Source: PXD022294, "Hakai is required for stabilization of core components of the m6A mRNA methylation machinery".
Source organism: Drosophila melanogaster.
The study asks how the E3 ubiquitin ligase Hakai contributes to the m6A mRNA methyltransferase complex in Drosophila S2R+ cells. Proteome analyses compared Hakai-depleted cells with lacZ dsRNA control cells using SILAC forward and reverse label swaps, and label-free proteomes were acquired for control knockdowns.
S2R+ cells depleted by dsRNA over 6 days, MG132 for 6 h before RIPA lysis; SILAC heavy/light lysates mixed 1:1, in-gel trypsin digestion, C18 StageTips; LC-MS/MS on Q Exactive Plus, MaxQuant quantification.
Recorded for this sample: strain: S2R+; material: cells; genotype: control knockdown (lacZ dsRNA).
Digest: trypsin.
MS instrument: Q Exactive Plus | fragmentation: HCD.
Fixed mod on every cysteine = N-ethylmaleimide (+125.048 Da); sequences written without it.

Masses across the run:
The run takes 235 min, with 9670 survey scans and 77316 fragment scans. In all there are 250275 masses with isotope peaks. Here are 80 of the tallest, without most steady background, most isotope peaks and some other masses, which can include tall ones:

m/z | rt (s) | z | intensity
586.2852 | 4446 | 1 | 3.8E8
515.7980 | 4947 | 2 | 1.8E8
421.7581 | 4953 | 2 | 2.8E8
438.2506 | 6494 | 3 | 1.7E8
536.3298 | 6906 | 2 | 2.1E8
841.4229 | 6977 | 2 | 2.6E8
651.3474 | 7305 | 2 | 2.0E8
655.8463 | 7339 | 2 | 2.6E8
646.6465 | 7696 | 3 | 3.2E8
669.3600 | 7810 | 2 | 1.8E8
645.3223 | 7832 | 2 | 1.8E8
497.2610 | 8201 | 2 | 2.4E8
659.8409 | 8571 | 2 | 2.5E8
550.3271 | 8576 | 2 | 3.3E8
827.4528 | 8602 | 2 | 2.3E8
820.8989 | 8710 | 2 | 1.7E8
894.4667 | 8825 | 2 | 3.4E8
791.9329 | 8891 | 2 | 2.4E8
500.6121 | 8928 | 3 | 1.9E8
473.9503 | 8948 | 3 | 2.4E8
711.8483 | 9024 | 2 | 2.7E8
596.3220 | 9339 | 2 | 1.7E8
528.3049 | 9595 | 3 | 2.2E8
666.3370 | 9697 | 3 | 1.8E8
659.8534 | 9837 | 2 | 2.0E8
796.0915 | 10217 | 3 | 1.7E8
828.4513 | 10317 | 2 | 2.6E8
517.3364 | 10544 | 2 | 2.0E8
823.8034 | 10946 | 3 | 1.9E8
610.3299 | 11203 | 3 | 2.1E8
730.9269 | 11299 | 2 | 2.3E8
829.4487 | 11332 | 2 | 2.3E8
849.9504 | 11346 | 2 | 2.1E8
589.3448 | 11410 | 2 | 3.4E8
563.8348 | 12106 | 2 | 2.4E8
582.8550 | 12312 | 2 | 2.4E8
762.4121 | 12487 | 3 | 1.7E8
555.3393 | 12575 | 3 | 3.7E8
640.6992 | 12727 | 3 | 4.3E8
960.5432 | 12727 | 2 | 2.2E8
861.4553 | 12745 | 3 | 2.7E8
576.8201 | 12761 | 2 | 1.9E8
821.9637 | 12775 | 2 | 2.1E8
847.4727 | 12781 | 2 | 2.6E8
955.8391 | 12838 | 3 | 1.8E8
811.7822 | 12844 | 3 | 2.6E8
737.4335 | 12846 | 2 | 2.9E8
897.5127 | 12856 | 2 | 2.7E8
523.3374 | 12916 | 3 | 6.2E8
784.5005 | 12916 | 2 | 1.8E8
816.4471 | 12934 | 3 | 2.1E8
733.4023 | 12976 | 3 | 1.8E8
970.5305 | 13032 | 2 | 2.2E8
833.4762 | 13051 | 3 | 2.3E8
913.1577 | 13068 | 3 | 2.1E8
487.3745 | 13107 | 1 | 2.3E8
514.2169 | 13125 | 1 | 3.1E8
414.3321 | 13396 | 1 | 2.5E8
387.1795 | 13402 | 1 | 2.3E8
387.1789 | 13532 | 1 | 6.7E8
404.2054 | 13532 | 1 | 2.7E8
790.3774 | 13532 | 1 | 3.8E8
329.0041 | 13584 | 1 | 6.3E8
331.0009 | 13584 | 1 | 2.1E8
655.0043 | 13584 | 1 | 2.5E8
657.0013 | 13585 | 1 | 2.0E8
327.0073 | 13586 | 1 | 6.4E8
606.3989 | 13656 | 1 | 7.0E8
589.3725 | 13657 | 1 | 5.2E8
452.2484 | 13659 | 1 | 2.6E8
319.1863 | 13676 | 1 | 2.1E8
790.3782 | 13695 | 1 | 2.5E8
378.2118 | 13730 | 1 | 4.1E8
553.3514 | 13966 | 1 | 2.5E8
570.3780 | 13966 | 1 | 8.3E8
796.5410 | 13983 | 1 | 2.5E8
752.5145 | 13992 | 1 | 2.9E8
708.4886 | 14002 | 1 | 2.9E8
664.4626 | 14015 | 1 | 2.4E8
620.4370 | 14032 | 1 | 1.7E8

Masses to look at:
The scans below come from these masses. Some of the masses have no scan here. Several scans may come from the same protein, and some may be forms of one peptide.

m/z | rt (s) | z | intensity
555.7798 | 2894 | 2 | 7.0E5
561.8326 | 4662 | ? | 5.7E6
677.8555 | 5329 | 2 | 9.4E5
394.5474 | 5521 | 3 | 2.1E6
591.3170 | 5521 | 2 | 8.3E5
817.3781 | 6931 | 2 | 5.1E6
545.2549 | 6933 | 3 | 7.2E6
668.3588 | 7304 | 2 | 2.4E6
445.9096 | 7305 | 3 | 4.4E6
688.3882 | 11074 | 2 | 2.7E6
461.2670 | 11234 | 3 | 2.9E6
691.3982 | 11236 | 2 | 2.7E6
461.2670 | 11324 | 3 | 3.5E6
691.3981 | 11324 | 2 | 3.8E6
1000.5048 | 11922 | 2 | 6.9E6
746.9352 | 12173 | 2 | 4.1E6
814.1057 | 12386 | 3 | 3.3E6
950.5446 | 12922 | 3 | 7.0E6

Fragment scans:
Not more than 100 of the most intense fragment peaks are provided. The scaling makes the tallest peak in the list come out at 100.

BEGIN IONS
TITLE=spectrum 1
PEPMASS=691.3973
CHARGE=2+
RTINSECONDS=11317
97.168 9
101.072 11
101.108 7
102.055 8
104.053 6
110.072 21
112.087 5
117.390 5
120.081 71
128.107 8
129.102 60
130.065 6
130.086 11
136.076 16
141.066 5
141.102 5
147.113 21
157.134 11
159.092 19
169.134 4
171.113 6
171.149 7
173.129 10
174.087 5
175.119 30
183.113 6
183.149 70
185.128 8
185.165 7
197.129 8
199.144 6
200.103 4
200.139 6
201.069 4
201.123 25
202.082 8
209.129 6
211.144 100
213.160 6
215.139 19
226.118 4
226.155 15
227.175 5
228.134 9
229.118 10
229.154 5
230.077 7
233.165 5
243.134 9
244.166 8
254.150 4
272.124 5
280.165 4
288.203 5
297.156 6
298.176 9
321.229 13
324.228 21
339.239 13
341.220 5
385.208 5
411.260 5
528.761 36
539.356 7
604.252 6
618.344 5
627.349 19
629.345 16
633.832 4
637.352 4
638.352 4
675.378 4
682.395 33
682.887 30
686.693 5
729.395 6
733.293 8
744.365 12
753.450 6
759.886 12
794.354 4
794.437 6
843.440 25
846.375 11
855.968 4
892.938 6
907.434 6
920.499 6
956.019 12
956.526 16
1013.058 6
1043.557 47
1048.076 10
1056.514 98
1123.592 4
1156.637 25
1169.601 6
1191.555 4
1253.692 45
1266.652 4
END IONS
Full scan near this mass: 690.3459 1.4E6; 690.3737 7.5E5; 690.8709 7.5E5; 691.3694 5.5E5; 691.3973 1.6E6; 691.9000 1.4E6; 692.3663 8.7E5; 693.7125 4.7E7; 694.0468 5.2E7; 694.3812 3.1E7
Peak labels: y(1) at 175.119, y(2) at 288.203, y(4) at 629.345, y(5) at 744.365, y(6) at 843.440, y(7) at 956.526, y(8) at 1043.557, y(9) at 1156.637, y(10) at 1253.692, y(10)²⁺ at 627.349, b(2) at 226.155, b(3) at 339.239, b(5) at 539.356, b(7) at 753.450, y(10)-H2O²⁺ at 618.344, b(2)-NH3 at 209.129, b(3)-H2O at 321.229, a(1) at 101.108, precursor-H2O²⁺ at 682.395, precursor-NH3²⁺ at 682.887, int(PLS-H2O) at 280.165, int(PLS) at 298.176, int(PLSL) at 411.260, Imm-R-NH3 at 112.087
Sequence: KPLSLVDCLLR [confident]
Source protein: Short stop, isoform H (shot, A1Z9J3)

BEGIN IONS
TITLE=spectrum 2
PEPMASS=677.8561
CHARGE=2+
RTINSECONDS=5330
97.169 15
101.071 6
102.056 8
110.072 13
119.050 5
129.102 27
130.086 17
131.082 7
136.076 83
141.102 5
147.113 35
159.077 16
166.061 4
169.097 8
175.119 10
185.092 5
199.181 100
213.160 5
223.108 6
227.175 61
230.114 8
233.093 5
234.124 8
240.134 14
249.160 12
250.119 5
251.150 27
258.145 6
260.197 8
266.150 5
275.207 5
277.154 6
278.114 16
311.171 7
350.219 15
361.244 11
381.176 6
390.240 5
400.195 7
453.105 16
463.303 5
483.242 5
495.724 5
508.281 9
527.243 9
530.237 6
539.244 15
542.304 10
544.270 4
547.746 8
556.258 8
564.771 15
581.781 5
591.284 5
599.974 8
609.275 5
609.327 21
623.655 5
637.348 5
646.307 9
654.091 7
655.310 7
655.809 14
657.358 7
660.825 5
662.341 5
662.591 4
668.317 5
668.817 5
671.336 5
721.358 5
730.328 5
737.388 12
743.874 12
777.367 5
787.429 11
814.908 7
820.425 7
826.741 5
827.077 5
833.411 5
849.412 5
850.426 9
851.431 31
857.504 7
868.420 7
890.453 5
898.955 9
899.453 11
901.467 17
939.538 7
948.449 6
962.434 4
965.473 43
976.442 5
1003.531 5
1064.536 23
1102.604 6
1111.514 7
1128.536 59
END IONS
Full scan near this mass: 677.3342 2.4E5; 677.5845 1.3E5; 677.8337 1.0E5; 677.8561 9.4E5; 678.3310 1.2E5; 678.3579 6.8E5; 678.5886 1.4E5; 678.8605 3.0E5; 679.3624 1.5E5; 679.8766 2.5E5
Peak labels: y(1) at 147.113, y(2) at 260.197, y(3) at 361.244, y(4) at 508.281, y(5) at 609.327, y(6) at 737.388, y(7) at 851.431, y(8) at 965.473, y(8)²⁺ at 483.242, y(9) at 1128.536, y(9)²⁺ at 564.771, b(2) at 227.175, b(3) at 390.240, y(1)-H2O at 129.102, y(1)-NH3 at 130.086, y(7)-CH4SO at 787.429, y(7)-H2O at 833.411, y(8)-NH3 at 948.449, y(9)-CH4SO at 1064.536, y(9)-NH3 at 1111.514, y(9)-NH3²⁺ at 556.258, a(2) at 199.181, int(QT) at 230.114, int(LY-CO) at 249.160, int(YN-CO) at 250.119, int(LY) at 277.154, int(YN) at 278.114, Imm-Q at 101.071, Imm-Y at 136.076
Sequence: LLYNNQTM[Oxidation]TLK [confident]
Source protein: Short stop, isoform H (shot, A1Z9J3)

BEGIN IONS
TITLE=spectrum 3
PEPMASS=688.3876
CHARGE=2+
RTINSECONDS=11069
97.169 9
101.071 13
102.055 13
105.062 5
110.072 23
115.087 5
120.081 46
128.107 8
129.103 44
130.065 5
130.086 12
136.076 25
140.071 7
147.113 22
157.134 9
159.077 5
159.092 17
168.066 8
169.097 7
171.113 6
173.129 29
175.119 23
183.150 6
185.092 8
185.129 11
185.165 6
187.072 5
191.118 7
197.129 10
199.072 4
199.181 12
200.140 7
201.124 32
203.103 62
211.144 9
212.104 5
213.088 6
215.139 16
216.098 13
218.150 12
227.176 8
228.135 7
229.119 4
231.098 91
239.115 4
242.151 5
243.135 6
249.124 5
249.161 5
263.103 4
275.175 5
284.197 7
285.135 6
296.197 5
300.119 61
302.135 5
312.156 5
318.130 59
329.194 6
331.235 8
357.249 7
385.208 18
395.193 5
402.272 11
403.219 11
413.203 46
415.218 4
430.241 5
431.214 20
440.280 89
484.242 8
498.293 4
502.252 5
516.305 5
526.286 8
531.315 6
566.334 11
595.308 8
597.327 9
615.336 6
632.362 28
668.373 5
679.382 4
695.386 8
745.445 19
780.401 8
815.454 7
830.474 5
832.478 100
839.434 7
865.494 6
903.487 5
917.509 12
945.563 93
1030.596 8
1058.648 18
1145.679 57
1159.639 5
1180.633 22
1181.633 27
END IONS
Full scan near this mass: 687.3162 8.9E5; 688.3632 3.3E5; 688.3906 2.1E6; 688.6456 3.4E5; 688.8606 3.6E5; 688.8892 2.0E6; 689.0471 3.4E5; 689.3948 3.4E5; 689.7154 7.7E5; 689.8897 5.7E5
Peak labels: y(1) at 147.113, y(2) at 218.150, y(3) at 331.235, y(4) at 402.272, y(5) at 531.315, y(6) at 632.362, y(7) at 745.445, y(8) at 832.478, y(9) at 945.563, y(10) at 1058.648, y(11) at 1145.679, b(2) at 231.098, b(3) at 318.130, b(4) at 431.214, y(1)-H2O at 129.103, y(1)-NH3 at 130.086, y(2)-H2O at 200.140, y(2)-NH3 at 201.124, y(6)-NH3 at 615.336, y(8)-NH3 at 815.454, b(2)-H2O at 213.088, b(3)-H2O at 300.119, b(4)-H2O at 413.203, b(5)-H2O at 526.286, a(2) at 203.103, a(4) at 403.219, precursor-H2O²⁺ at 679.382, int(AI-CO) at 157.134, int(AI) at 185.129, int(IT-H2O) at 197.129, int(II-CO) at 199.181, int(IT) at 215.139, int(II) at 227.176, int(TEA) at 302.135, int(EAIA) at 385.208, int(ITEA) at 415.218, Imm-E at 102.055
Sequence: TESIISITEAIAK [confident]
Source protein: Short stop, isoform H (shot, A1Z9J3)
Another precursor seems to contribute: NTELSEVLNSLR (2+), giving y(1) at 175.119, b(2) at 216.098, y(7) at 830.474, y(8) at 917.509, y(9) at 1030.596, y(10) at 1159.639

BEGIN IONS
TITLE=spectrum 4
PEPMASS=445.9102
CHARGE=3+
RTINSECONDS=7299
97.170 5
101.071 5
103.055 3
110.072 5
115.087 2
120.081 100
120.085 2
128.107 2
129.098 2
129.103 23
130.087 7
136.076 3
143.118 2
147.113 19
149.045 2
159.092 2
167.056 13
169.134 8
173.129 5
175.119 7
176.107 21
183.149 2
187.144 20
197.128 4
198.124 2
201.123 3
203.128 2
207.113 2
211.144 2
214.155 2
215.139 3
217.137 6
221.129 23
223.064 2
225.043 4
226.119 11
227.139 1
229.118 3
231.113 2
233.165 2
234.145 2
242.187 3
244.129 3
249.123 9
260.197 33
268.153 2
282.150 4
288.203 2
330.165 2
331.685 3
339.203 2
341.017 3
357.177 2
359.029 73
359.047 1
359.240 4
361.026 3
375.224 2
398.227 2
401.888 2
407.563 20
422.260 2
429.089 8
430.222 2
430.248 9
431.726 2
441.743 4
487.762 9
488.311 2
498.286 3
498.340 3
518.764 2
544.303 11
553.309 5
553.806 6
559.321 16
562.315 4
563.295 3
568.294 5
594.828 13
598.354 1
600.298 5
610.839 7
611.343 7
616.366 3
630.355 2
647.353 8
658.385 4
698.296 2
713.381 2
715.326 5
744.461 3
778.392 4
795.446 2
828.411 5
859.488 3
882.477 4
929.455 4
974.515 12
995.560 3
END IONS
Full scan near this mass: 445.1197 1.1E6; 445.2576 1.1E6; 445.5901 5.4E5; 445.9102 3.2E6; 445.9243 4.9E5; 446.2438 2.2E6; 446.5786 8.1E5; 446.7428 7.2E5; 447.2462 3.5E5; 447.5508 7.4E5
Peak labels: y(1) at 147.113, y(2) at 260.197, y(3) at 375.224, y(4) at 488.311, y(5) at 616.366, y(6) at 744.461, y(7) at 859.488, y(7)²⁺ at 430.248, y(8) at 974.515, y(8)²⁺ at 487.762, y(9)²⁺ at 544.303, y(10)²⁺ at 594.828, b(2) at 249.123, y(1)-H2O at 129.103, y(1)-NH3 at 130.087, y(2)-H2O at 242.187, y(5)-H2O at 598.354, b(2)-H2O at 231.113, a(2) at 221.129, int(TID) at 330.165, int(QLD) at 357.177, Imm-Q at 101.071, Imm-F at 120.081
Sequence: FTIDDKQLDLK [confident]
Source protein: Short stop, isoform H (shot, A1Z9J3)

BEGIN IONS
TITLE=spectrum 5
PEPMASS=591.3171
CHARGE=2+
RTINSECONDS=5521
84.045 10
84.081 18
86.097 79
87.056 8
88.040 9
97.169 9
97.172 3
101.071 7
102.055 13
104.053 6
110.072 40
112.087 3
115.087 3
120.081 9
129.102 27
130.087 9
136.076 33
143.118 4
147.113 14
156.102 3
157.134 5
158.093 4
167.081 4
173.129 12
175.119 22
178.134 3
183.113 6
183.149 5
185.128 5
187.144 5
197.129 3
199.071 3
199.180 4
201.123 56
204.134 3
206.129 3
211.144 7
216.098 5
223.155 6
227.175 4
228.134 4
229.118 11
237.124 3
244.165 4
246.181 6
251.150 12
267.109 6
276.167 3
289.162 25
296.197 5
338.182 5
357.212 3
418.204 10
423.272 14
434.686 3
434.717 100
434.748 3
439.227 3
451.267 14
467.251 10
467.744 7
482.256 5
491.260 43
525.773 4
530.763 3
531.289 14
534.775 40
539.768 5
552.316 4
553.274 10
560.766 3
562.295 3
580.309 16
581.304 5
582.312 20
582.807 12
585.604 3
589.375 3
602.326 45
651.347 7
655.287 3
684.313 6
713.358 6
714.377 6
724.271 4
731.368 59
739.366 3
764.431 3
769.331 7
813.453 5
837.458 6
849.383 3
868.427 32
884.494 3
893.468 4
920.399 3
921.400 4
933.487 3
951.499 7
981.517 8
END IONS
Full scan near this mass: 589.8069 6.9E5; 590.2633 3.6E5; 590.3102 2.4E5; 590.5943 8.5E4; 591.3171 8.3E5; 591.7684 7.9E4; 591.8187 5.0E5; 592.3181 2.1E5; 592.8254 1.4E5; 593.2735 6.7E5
Peak labels: y(1) at 175.119, y(2) at 289.162, y(3) at 418.204, y(4) at 531.289, y(5) at 602.326, y(6) at 731.368, y(7) at 868.427, y(7)²⁺ at 434.717, y(8) at 981.517, y(8)²⁺ at 491.260, y(9)²⁺ at 534.775, b(2) at 201.123, b(4) at 451.267, b(5) at 580.309, b(6) at 651.347, b(7) at 764.431, b(8) at 893.468, y(1)-NH3 at 158.093, y(6)-H2O at 713.358, y(8)-H2O²⁺ at 482.256, y(9)-H2O²⁺ at 525.773, b(2)-H2O at 183.113, b(3)-H2O at 296.197, b(5)-H2O at 562.295, a(2) at 173.129, a(4) at 423.272, a(5) at 552.316, precursor-H2O²⁺ at 582.312, precursor-NH3²⁺ at 582.807, int(AL-CO) at 157.134, int(AL) at 185.128, int(LH-CO) at 223.155, int(LH) at 251.150, int(HE) at 267.109, int(SLH) at 338.182, Imm-E-H2O at 84.045, Imm-L/I at 86.097, Imm-N at 87.056, Imm-E at 102.055, Imm-H at 110.072, Imm-R-NH3 at 112.087
Sequence: LSLHEALENR [confident]
Source protein: Short stop, isoform H (shot, A1Z9J3)

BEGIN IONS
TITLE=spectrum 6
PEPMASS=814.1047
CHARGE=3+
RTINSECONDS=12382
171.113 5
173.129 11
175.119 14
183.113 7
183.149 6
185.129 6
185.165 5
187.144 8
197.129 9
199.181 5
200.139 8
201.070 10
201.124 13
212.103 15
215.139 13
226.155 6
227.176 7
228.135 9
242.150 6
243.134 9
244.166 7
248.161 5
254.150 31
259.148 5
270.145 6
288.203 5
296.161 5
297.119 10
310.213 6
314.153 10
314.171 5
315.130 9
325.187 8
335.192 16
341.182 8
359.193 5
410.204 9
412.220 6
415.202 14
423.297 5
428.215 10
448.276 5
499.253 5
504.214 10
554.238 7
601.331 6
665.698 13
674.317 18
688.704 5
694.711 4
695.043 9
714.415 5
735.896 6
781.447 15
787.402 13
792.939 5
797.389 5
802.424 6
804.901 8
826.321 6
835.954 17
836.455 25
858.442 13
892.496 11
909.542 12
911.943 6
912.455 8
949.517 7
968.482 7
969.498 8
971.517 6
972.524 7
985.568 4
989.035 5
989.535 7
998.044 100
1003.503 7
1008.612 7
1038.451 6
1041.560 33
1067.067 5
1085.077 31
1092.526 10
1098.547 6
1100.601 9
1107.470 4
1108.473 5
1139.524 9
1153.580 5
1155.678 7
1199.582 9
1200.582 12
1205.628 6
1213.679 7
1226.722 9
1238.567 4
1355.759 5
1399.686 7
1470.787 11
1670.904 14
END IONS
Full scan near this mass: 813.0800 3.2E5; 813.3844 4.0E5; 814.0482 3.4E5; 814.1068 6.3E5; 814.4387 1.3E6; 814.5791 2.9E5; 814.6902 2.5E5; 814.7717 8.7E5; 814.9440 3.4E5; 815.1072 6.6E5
Peak labels: y(2) at 248.161, y(3) at 335.192, y(4) at 448.276, y(7) at 781.447, y(8) at 909.542, y(9) at 1008.612, y(10) at 1155.678, y(11) at 1226.722, y(12) at 1355.759, y(13) at 1470.787, y(13)²⁺ at 735.896, y(15) at 1670.904, y(15)²⁺ at 835.954, y(16)²⁺ at 892.496, y(17)²⁺ at 949.517, y(18)²⁺ at 998.044, y(19)²⁺ at 1041.560, y(20)²⁺ at 1085.077, b(4) at 359.193, y(18)-H2O²⁺ at 989.035, y(18)-NH3²⁺ at 989.535, b(3)-H2O at 254.150, b(4)-H2O at 341.182, b(5)-H2O at 428.215, a(3) at 244.166, int(PNI) at 325.187, int(SPNI) at 412.220, y(15)²⁺ iso1 at 836.455
Sequence: GTLSSPNISLDEAFVKGYLISTK [confident]
Source protein: Short stop, isoform H (shot, A1Z9J3)

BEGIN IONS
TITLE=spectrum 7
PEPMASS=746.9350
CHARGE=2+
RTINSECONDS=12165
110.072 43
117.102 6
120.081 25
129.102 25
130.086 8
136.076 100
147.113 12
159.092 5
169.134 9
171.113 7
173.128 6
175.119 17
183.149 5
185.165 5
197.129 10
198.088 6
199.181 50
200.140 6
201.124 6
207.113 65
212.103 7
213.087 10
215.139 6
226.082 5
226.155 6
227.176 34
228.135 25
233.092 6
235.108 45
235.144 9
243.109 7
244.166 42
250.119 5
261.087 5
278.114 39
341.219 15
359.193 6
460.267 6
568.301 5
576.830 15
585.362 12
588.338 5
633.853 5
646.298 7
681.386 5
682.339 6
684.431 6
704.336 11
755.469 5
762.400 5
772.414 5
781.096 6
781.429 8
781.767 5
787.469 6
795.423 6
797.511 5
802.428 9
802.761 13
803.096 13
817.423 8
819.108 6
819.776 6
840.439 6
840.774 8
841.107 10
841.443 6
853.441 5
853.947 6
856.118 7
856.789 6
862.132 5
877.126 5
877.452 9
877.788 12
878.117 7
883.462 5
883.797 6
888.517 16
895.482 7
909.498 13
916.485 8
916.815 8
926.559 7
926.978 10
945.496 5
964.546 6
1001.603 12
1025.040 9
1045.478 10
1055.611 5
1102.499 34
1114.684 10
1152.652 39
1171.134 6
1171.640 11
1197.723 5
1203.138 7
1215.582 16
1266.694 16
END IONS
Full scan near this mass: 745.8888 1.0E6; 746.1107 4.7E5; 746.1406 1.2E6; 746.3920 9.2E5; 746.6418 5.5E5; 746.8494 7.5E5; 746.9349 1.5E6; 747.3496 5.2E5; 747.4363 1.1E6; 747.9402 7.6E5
Peak labels: y(1) at 147.113, y(2) at 244.166, y(3) at 359.193, y(5) at 585.362, y(6) at 684.431, y(7) at 797.511, y(8) at 926.559, y(10) at 1152.652, y(10)²⁺ at 576.830, y(11) at 1266.694, y(11)²⁺ at 633.853, b(2) at 227.176, b(3) at 341.219, y(1)-H2O at 129.102, y(1)-NH3 at 130.086, y(2)-H2O at 226.155, y(12)-H2O²⁺ at 681.386, a(2) at 199.181, int(PEELV) at 568.301
Sequence: LINPEELVLLDPK [confident]
Source protein: Short stop, isoform H (shot, A1Z9J3)
Another precursor seems to contribute: YNIGCIEDWVR (2+), giving y(1) at 175.119, b(2) at 278.114, y(3) at 460.267, y(5) at 704.336, y(6) at 817.423, y(7) at 1045.478, y(8) at 1102.499, y(9) at 1215.582

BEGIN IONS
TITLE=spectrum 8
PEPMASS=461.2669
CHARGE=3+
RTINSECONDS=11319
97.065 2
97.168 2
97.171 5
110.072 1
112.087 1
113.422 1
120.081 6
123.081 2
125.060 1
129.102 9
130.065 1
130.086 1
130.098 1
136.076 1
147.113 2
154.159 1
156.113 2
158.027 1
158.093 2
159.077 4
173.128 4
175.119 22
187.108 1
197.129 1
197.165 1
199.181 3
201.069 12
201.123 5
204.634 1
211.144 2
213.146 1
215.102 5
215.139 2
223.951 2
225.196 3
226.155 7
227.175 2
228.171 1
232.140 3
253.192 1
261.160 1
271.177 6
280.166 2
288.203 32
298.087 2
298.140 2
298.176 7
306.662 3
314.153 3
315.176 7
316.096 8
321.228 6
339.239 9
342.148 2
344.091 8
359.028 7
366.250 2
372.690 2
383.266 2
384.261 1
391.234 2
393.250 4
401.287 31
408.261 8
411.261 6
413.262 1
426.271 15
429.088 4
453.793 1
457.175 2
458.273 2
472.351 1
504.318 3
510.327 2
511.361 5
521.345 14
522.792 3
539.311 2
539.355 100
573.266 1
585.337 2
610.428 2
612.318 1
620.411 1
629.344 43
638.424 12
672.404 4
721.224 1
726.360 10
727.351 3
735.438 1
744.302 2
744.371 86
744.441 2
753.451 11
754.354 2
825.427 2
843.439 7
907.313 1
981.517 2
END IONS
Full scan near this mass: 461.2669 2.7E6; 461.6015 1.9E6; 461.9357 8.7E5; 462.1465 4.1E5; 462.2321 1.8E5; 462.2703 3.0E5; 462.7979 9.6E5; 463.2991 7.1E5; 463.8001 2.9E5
The same neutral mass as scan 1, at another charge and at about the same time. Shared peaks include scan 1's b(3), b(5), b(7), y(1), y(2), y(4), y(5) and y(6).
Peak labels: y(1) at 175.119, y(2) at 288.203, y(3) at 401.287, y(4) at 629.344, y(4)²⁺ at 315.176, y(5) at 744.371, y(5)²⁺ at 372.690, y(6) at 843.439, b(2) at 226.155, b(3) at 339.239, b(4) at 426.271, b(5) at 539.355, b(6) at 638.424, b(7) at 753.451, b(8) at 981.517, y(1)-NH3 at 158.093, y(2)-NH3 at 271.177, y(3)-NH3 at 384.261, y(4)-NH3 at 612.318, y(4)-NH3²⁺ at 306.662, y(5)-H2O at 726.360, y(5)-NH3 at 727.351, y(6)-H2O at 825.427, b(3)-H2O at 321.228, b(4)-H2O at 408.261, b(4)-H2O²⁺ at 204.634, b(5)-H2O at 521.345, b(6)-H2O at 620.411, b(7)-H2O at 735.438, a(5) at 511.361, a(6) at 610.428, int(LS-CO) at 173.128, int(VD-CO) at 187.108, int(LL-CO) at 199.181, int(LS) at 201.123, int(PL) at 211.144, int(VD) at 215.102, int(LL) at 227.175, int(PLS-H2O) at 280.166, int(PLS) at 298.176, int(CL-CO) at 314.153, int(DC-CO) at 316.096, int(CL) at 342.148, int(DC) at 344.091, int(PLSL) at 411.261, int(DCL) at 457.175, int(PLSLV) at 510.327, Imm-R-NH3 at 112.087
Sequence: KPLSLVDCLLR [confident]
Source protein: Short stop, isoform H (shot, A1Z9J3)

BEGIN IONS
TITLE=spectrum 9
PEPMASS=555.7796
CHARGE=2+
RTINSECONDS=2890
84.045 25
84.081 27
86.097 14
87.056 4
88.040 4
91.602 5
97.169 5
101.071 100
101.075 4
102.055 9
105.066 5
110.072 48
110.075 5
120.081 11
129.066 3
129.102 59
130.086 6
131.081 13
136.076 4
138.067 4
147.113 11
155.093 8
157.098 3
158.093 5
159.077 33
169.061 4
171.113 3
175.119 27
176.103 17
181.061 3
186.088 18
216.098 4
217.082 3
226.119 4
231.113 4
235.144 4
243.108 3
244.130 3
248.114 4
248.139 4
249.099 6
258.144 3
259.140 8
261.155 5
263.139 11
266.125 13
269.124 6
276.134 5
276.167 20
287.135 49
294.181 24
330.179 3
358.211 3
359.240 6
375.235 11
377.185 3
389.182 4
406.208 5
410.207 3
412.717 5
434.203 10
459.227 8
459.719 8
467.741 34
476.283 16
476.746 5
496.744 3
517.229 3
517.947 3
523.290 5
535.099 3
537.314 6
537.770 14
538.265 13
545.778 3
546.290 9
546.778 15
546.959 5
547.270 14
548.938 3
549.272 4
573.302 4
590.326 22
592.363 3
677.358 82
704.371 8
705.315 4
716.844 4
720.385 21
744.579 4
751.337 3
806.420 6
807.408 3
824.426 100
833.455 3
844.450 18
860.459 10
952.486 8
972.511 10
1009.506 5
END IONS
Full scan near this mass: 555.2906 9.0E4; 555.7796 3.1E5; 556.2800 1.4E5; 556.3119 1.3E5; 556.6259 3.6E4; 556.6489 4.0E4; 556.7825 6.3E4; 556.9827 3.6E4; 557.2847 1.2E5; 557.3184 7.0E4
Peak labels: y(1) at 175.119, y(2) at 276.167, y(3) at 375.235, y(4) at 476.283, y(5) at 590.326, y(6) at 677.358, y(7) at 824.426, y(7)²⁺ at 412.717, y(8) at 952.486, y(8)²⁺ at 476.746, y(9) at 1009.506, b(2) at 159.077, b(3) at 287.135, b(4) at 434.203, y(1)-NH3 at 158.093, y(3)-NH3 at 358.211, y(5)-NH3 at 573.302, y(6)-H2O²⁺ at 330.179, y(7)-H2O at 806.420, y(7)-NH3 at 807.408, y(8)-H2O²⁺ at 467.741, y(9)-NH3²⁺ at 496.744, b(3)-H2O at 269.124, a(2) at 131.081, a(3) at 259.140, a(4) at 406.208, precursor-H2O²⁺ at 546.778, precursor-NH3²⁺ at 547.270, int(GQ) at 186.088, int(NT) at 216.098, int(QF-CO) at 248.139, int(QF) at 276.134, Imm-Q-NH3 at 84.045, Imm-N at 87.056, Imm-Q at 101.071, Imm-F at 120.081
Sequence: TGQFSNTVTR [confident]
Source protein: Short stop, isoform H (shot, A1Z9J3)

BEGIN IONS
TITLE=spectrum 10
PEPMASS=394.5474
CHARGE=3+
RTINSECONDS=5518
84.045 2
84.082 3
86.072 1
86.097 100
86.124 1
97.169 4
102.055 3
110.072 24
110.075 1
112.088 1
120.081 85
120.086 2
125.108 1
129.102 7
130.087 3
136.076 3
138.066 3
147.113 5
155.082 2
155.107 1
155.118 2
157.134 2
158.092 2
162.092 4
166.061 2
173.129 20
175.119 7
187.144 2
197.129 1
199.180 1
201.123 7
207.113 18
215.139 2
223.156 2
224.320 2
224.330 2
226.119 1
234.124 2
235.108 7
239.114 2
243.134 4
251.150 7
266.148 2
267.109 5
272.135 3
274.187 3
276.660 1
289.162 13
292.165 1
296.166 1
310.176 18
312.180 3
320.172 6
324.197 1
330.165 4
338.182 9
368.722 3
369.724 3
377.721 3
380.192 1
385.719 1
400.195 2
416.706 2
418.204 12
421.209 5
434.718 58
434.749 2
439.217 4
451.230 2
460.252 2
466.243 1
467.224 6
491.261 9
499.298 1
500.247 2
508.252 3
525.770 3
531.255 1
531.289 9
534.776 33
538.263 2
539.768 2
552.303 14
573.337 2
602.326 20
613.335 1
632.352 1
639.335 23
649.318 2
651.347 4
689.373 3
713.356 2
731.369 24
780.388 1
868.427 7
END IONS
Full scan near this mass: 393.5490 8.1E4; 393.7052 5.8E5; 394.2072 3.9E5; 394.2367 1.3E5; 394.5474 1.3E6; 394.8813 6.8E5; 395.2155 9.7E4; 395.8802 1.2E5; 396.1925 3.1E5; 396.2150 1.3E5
The same neutral mass as scan 5, at another charge and at about the same time. Recurring here: scan 5's y(3), y(4), y(5), y(6), y(7), y(7)²⁺, y(8)²⁺ and y(9)²⁺.
Peak labels: y(1) at 175.119, y(2) at 289.162, y(3) at 418.204, y(4) at 531.289, y(4)²⁺ at 266.148, y(5) at 602.326, y(6) at 731.369, y(7) at 868.427, y(7)²⁺ at 434.718, y(8)²⁺ at 491.261, y(9)²⁺ at 534.776, b(2) at 201.123, b(6) at 651.347, y(1)-NH3 at 158.092, y(2)-NH3 at 272.135, y(3)-H2O at 400.195, y(6)-H2O at 713.356, y(9)-H2O²⁺ at 525.770, a(2) at 173.129, int(LE-CO) at 215.139, int(LH-CO) at 223.156, int(HE-CO) at 239.114, int(LE) at 243.134, int(LH) at 251.150, int(HE) at 267.109, int(SLH-H2O) at 320.172, int(SLH) at 338.182, int(LHE) at 380.192, int(LHEA) at 451.230, int(SLHE) at 467.224, Imm-E-H2O at 84.045, Imm-L/I at 86.097, Imm-E at 102.055, Imm-H at 110.072, Imm-R-NH3 at 112.088
Sequence: LSLHEALENR [confident]
Source protein: Short stop, isoform H (shot, A1Z9J3)

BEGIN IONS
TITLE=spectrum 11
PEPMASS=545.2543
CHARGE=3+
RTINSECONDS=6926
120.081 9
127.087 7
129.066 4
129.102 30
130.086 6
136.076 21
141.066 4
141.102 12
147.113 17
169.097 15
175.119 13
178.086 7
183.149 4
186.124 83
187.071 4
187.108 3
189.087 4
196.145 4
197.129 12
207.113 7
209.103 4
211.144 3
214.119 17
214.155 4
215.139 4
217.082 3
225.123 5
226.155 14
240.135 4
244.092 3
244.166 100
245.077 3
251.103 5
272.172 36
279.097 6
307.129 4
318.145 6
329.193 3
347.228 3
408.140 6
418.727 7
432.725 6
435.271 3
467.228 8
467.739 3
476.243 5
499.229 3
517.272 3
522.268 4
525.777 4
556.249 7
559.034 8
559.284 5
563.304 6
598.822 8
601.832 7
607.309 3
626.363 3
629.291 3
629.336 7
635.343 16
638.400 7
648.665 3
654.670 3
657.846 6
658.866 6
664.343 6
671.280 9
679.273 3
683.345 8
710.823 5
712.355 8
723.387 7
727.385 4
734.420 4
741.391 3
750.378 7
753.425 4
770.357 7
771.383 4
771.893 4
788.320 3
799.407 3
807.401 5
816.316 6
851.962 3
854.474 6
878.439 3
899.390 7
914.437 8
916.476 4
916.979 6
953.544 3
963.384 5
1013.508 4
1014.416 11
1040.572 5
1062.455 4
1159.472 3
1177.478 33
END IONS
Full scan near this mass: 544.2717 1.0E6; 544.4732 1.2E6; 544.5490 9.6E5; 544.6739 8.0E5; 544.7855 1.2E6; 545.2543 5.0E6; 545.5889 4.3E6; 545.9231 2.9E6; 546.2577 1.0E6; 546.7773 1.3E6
Peak labels: y(1) at 147.113, y(2) at 244.166, y(7) at 799.407, y(8) at 914.437, y(9) at 1013.508, y(11)²⁺ at 629.291, y(12)²⁺ at 710.823, b(2) at 214.119, y(1)-H2O at 129.102, y(1)-NH3 at 130.086, y(2)-H2O at 226.155, b(10)-NH3 at 1159.472, a(2) at 186.124, int(YDE) at 408.140, int(HFVD) at 499.229, Imm-F at 120.081, Imm-Y at 136.076
Sequence: NVYDEVDGHFVDPK [confident]
Source protein: Short stop, isoform H (shot, A1Z9J3)

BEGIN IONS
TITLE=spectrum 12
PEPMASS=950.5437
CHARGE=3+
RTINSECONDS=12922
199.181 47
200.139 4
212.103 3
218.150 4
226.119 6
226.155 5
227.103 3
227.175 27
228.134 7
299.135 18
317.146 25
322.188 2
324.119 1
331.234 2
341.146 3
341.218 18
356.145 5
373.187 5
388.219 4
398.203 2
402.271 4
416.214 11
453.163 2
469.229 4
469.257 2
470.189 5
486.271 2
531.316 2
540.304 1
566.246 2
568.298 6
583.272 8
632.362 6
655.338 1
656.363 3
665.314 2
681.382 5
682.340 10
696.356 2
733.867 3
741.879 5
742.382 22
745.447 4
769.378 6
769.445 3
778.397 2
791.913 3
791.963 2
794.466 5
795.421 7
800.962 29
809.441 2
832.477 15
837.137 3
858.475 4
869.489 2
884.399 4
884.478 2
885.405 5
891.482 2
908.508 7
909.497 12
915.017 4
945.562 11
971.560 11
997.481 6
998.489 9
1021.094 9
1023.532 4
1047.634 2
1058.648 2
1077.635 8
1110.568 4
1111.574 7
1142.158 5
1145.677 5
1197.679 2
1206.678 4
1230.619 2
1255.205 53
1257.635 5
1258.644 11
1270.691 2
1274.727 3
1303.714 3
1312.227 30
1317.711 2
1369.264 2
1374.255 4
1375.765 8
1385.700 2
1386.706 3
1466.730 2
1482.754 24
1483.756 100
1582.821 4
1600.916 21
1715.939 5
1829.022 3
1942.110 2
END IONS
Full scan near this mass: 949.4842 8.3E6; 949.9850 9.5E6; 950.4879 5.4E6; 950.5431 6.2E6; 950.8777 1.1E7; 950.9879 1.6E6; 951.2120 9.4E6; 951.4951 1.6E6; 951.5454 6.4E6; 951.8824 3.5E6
Relative to scan 7, the neutral mass is about 1356.75 Da heavier. The peaks in common include scan 7's b(2) and b(3). Shifted by that mass, divided by the ion's charge: scan 7's y(2) to 1600.916 (y(15) here), y(3) to 1715.939 (y(16) here), y(5) to 1942.110 (y(18) here), y(10)²⁺ to 1255.205 (y(23)²⁺ here), y(11)²⁺ to 1312.227 (y(24)²⁺ here).
Peak labels: y(2) at 218.150, y(3) at 331.234, y(4) at 402.271, y(5) at 531.316, y(6) at 632.362, y(7) at 745.447, y(8) at 832.477, y(9) at 945.562, y(10) at 1058.648, y(11) at 1145.677, y(12) at 1274.727, y(13) at 1375.765, y(15) at 1600.916, y(15)²⁺ at 800.962, y(16) at 1715.939, y(16)²⁺ at 858.475, y(17) at 1829.022, y(17)²⁺ at 915.017, y(18) at 1942.110, y(18)²⁺ at 971.560, y(19)²⁺ at 1021.094, y(20)²⁺ at 1077.635, y(21)²⁺ at 1142.158, y(22)²⁺ at 1206.678, y(23)²⁺ at 1255.205, y(23)³⁺ at 837.137, y(24)²⁺ at 1312.227, b(2) at 227.175, b(3) at 341.218, b(6) at 696.356, b(7) at 809.441, b(8) at 908.508, y(2)-H2O at 200.139, y(15)-H2O²⁺ at 791.963, y(22)-H2O²⁺ at 1197.679, y(24)-NH3²⁺ at 1303.714, b(8)-NH3 at 891.482, a(2) at 199.181, int(NP) at 212.103, int(PK) at 226.155, int(PE) at 227.103, int(IN) at 228.134, int(NPE) at 341.146, int(PEE) at 356.145, int(PEEL) at 469.229, int(NPEE) at 470.189, int(PEELV) at 568.298, int(PKTESI) at 656.363, int(PEELVL) at 681.382
Sequence: LINPEELVLLDPKTESIISITEAIAK [confident]
Source protein: Short stop, isoform H (shot, A1Z9J3)

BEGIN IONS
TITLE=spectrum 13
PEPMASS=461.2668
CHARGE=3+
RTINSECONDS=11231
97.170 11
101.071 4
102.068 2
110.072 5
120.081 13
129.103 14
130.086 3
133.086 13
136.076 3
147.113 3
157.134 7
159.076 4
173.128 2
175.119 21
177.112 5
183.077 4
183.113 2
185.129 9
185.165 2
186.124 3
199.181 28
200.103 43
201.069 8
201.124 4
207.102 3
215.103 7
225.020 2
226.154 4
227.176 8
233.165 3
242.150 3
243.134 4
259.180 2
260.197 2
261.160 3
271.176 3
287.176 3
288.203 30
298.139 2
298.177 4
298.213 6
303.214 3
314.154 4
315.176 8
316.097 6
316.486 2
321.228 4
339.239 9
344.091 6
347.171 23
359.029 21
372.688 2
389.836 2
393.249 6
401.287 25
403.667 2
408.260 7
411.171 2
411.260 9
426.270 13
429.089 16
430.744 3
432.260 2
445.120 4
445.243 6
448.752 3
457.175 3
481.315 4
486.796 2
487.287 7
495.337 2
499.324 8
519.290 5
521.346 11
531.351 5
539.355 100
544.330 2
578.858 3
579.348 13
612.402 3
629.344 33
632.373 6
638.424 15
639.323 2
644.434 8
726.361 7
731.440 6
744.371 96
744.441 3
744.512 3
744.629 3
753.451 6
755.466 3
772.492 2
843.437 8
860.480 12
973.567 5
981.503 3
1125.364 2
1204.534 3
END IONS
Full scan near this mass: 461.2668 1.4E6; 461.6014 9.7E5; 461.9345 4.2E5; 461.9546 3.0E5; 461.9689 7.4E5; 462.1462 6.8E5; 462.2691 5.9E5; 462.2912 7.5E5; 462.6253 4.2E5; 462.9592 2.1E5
Same precursor as scan 8. Shared peaks include scan 8's y(1), y(2), y(3), y(4), y(4)²⁺, y(5), y(5)²⁺ and y(6).
Peak labels: y(1) at 175.119, y(2) at 288.203, y(3) at 401.287, y(4) at 629.344, y(4)²⁺ at 315.176, y(5) at 744.371, y(5)²⁺ at 372.688, y(6) at 843.437, b(2) at 226.154, b(3) at 339.239, b(4) at 426.270, b(5) at 539.355, b(6) at 638.424, b(7) at 753.451, b(8) at 981.503, y(2)-NH3 at 271.176, y(5)-H2O at 726.361, b(3)-H2O at 321.228, b(4)-H2O at 408.260, b(5)-H2O at 521.346, int(LS-CO) at 173.128, int(LS-H2O) at 183.113, int(LL-CO) at 199.181, int(LS) at 201.124, int(VD) at 215.103, int(LL) at 227.176, int(PLS) at 298.177, int(DC-CO) at 316.097, int(DC) at 344.091, int(PLSL) at 411.260, int(DCL) at 457.175
Sequence: KPLSLVDCLLR [confident]
Source protein: Short stop, isoform H (shot, A1Z9J3)
Another precursor seems to contribute: GKVTILQLSALLK (3+), giving y(1) at 147.113, b(2) at 186.124, y(2) at 260.197, b(5) at 499.324, y(5) at 531.351, y(6) at 644.434, y(7) at 772.492

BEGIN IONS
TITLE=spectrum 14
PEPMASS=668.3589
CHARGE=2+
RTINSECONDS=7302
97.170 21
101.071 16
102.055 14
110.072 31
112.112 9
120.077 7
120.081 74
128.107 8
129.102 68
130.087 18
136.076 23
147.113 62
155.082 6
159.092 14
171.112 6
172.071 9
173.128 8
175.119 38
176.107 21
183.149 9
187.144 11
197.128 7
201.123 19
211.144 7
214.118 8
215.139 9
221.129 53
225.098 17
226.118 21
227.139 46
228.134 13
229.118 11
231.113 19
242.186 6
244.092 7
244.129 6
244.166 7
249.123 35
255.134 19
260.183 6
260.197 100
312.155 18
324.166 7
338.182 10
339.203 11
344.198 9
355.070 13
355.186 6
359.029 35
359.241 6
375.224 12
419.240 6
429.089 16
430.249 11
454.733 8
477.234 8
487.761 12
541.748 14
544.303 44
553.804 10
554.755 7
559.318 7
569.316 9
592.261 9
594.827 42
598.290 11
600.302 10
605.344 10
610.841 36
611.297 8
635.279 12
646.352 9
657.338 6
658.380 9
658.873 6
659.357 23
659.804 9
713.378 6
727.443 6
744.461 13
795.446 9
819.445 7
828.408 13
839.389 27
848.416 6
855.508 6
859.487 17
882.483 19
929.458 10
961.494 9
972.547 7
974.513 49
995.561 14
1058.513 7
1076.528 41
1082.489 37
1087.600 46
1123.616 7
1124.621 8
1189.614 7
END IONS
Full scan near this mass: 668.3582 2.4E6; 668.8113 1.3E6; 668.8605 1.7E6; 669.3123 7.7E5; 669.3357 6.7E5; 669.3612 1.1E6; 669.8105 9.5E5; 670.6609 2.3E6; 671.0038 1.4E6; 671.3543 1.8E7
The same neutral mass as scan 4, in a different charge state and at about the same time. The peaks in common include scan 4's y(3), y(6), y(7), y(7)²⁺, y(8), y(8)²⁺, y(9)²⁺ and y(10)²⁺.
Peak labels: y(1) at 147.113, y(2) at 260.197, y(3) at 375.224, y(6) at 744.461, y(7) at 859.487, y(7)²⁺ at 430.249, y(8) at 974.513, y(8)²⁺ at 487.761, y(9) at 1087.600, y(9)²⁺ at 544.303, y(10)²⁺ at 594.827, b(2) at 249.123, b(4) at 477.234, b(5) at 592.261, b(7) at 848.416, b(8) at 961.494, b(9) at 1076.528, b(10) at 1189.614, y(1)-H2O at 129.102, y(1)-NH3 at 130.087, y(2)-H2O at 242.186, b(2)-H2O at 231.113, b(3)-H2O at 344.198, b(9)-H2O at 1058.513, a(2) at 221.129, precursor-H2O²⁺ at 659.357, int(TI-CO) at 187.144, int(TI-H2O) at 197.128, int(ID-CO) at 201.123, int(TI) at 215.139, int(ID) at 229.118, int(DK) at 244.129, Imm-Q at 101.071, Imm-F at 120.081
Sequence: FTIDDKQLDLK [confident]
Source protein: Short stop, isoform H (shot, A1Z9J3)

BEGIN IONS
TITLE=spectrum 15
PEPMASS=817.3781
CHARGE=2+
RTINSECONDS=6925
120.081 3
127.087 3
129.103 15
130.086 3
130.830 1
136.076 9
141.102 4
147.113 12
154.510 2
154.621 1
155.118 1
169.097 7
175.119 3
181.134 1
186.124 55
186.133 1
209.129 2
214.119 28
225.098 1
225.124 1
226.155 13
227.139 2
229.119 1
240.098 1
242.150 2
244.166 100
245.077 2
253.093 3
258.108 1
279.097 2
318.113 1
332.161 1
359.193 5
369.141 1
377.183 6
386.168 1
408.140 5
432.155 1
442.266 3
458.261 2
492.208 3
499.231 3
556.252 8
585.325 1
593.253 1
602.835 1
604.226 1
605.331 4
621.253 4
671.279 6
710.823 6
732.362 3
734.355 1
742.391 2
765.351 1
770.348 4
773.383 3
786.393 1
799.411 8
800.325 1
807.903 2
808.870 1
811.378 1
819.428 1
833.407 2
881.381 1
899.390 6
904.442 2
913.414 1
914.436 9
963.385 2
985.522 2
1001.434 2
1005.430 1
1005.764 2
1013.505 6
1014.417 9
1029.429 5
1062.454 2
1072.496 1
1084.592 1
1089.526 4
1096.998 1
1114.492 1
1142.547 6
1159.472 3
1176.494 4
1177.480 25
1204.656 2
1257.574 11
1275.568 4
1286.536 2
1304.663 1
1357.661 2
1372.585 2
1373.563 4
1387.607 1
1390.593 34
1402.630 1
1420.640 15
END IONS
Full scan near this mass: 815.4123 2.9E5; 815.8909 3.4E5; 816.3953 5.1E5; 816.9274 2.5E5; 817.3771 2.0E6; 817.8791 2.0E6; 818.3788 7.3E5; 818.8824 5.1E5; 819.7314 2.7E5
Same neutral mass as scan 11, in a different charge state and at about the same time. Recurring here: scan 11's b(2), y(1), y(2), y(7), y(8), y(9) and y(12)²⁺.
Peak labels: y(1) at 147.113, y(2) at 244.166, y(3) at 359.193, y(4) at 458.261, y(5) at 605.331, y(6) at 742.391, y(7) at 799.411, y(8) at 914.436, y(9) at 1013.505, y(10) at 1142.547, y(11) at 1257.574, y(12) at 1420.640, y(12)²⁺ at 710.823, b(2) at 214.119, b(3) at 377.183, b(4) at 492.208, b(5) at 621.253, b(9) at 1029.429, b(10) at 1176.494, b(11) at 1275.568, b(12) at 1390.593, y(1)-H2O at 129.103, y(1)-NH3 at 130.086, y(2)-H2O at 226.155, y(2)-NH3 at 227.139, y(12)-H2O at 1402.630, b(5)-NH3 at 604.226, b(10)-NH3 at 1159.472, b(12)-H2O at 1372.585, b(12)-NH3 at 1373.563, a(2) at 186.124, a(5) at 593.253, a(9) at 1001.434, precursor-NH3²⁺ at 808.870, int(EV) at 229.119, int(DE) at 245.077, int(YD) at 279.097, int(YDE) at 408.140, int(HFVD) at 499.231, Imm-F at 120.081, Imm-Y at 136.076
Sequence: NVYDEVDGHFVDPK [confident]
Source protein: Short stop, isoform H (shot, A1Z9J3)

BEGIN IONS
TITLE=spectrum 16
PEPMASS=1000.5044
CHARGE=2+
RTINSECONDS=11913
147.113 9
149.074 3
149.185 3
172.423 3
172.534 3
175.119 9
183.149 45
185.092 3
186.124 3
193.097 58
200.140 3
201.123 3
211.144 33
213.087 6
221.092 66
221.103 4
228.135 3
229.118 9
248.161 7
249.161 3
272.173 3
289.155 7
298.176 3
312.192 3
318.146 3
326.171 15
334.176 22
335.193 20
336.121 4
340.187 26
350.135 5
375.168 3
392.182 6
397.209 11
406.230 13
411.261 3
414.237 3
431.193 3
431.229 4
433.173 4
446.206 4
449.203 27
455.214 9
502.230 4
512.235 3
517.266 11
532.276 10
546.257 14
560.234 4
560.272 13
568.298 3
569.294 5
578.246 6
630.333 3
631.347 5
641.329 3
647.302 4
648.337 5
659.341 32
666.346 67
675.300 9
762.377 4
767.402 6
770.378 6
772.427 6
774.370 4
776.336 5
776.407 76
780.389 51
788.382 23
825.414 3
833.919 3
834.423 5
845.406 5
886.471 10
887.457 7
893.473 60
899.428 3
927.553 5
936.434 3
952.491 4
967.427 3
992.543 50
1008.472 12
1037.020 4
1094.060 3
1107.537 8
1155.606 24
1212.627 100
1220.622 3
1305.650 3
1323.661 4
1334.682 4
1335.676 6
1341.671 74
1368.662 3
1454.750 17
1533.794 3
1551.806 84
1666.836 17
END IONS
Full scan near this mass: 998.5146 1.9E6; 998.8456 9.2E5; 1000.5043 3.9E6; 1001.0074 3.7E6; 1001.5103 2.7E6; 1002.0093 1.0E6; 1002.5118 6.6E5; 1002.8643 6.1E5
Peak labels: y(1) at 147.113, y(2) at 248.161, y(3) at 335.193, y(4) at 406.230, y(5) at 569.294, y(6) at 666.346, y(7) at 780.389, y(8) at 893.473, y(9) at 992.543, y(10) at 1155.606, y(11) at 1212.627, y(12) at 1341.671, y(13) at 1454.750, y(14) at 1551.806, y(14)²⁺ at 776.407, y(15) at 1666.836, y(15)²⁺ at 833.919, b(2) at 221.092, b(3) at 334.176, b(4) at 449.203, b(5) at 546.257, b(6) at 659.341, b(7) at 788.382, b(8) at 845.406, b(9) at 1008.472, b(10) at 1107.537, b(11) at 1220.622, y(6)-H2O at 648.337, y(7)-H2O at 762.377, y(12)-H2O at 1323.661, y(14)-H2O at 1533.794, y(14)-H2O²⁺ at 767.402, y(15)-NH3²⁺ at 825.414, b(4)-H2O at 431.193, b(6)-H2O at 641.329, b(7)-H2O at 770.378, a(2) at 193.097, a(6) at 631.347, int(PI-CO) at 183.149, int(DP-CO) at 185.092, int(IN-CO) at 200.140, int(LD-CO) at 201.123, int(PI) at 211.144, int(DP) at 213.087, int(IN) at 228.135, int(LD) at 229.118, int(LDP) at 326.171, int(PIE) at 340.187, int(EGY) at 350.135, int(NPY) at 375.168, int(YLD) at 392.182, int(PIEG) at 397.209, int(NPYA) at 446.206, int(DPIE) at 455.214, int(PIEGY) at 560.272, y(15)²⁺ iso1 at 834.423
Sequence: GYLDPIEGYVINPYASTK [confident]
Source protein: Short stop, isoform H (shot, A1Z9J3)

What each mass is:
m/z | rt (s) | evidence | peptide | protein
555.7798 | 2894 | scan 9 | TGQFSNTVTR | shot
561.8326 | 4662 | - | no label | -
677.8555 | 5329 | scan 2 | LLYNNQTM[Oxidation]TLK | shot
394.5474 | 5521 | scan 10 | LSLHEALENR | shot
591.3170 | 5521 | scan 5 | LSLHEALENR | shot
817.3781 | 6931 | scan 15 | NVYDEVDGHFVDPK | shot
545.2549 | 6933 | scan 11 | NVYDEVDGHFVDPK | shot
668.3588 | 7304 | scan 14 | FTIDDKQLDLK | shot
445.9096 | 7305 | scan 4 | FTIDDKQLDLK | shot
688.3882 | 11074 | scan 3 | TESIISITEAIAK | shot
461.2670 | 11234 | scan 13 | KPLSLVDCLLR | shot
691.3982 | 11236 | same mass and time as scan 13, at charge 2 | KPLSLVDCLLR | shot
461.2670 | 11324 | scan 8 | KPLSLVDCLLR | shot
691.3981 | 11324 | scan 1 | KPLSLVDCLLR | shot
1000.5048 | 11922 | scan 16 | GYLDPIEGYVINPYASTK | shot
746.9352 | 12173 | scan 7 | LINPEELVLLDPK | shot
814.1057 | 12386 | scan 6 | GTLSSPNISLDEAFVKGYLISTK | shot
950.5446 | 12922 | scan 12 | LINPEELVLLDPKTESIISITEAIAK | shot

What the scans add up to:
- Scans 1, 2, 3, 4, 5, 6, 7, 8, 9, 10, 11, 12, 13, 14, 15 and 16: 11 peptides of Short stop, isoform H (shot, A1Z9J3). These scans cover residues 3996-4029, 4039-4049, 4056-4109, 4133-4142, 4224-4237 and 4289-4299 of its 8805 residues.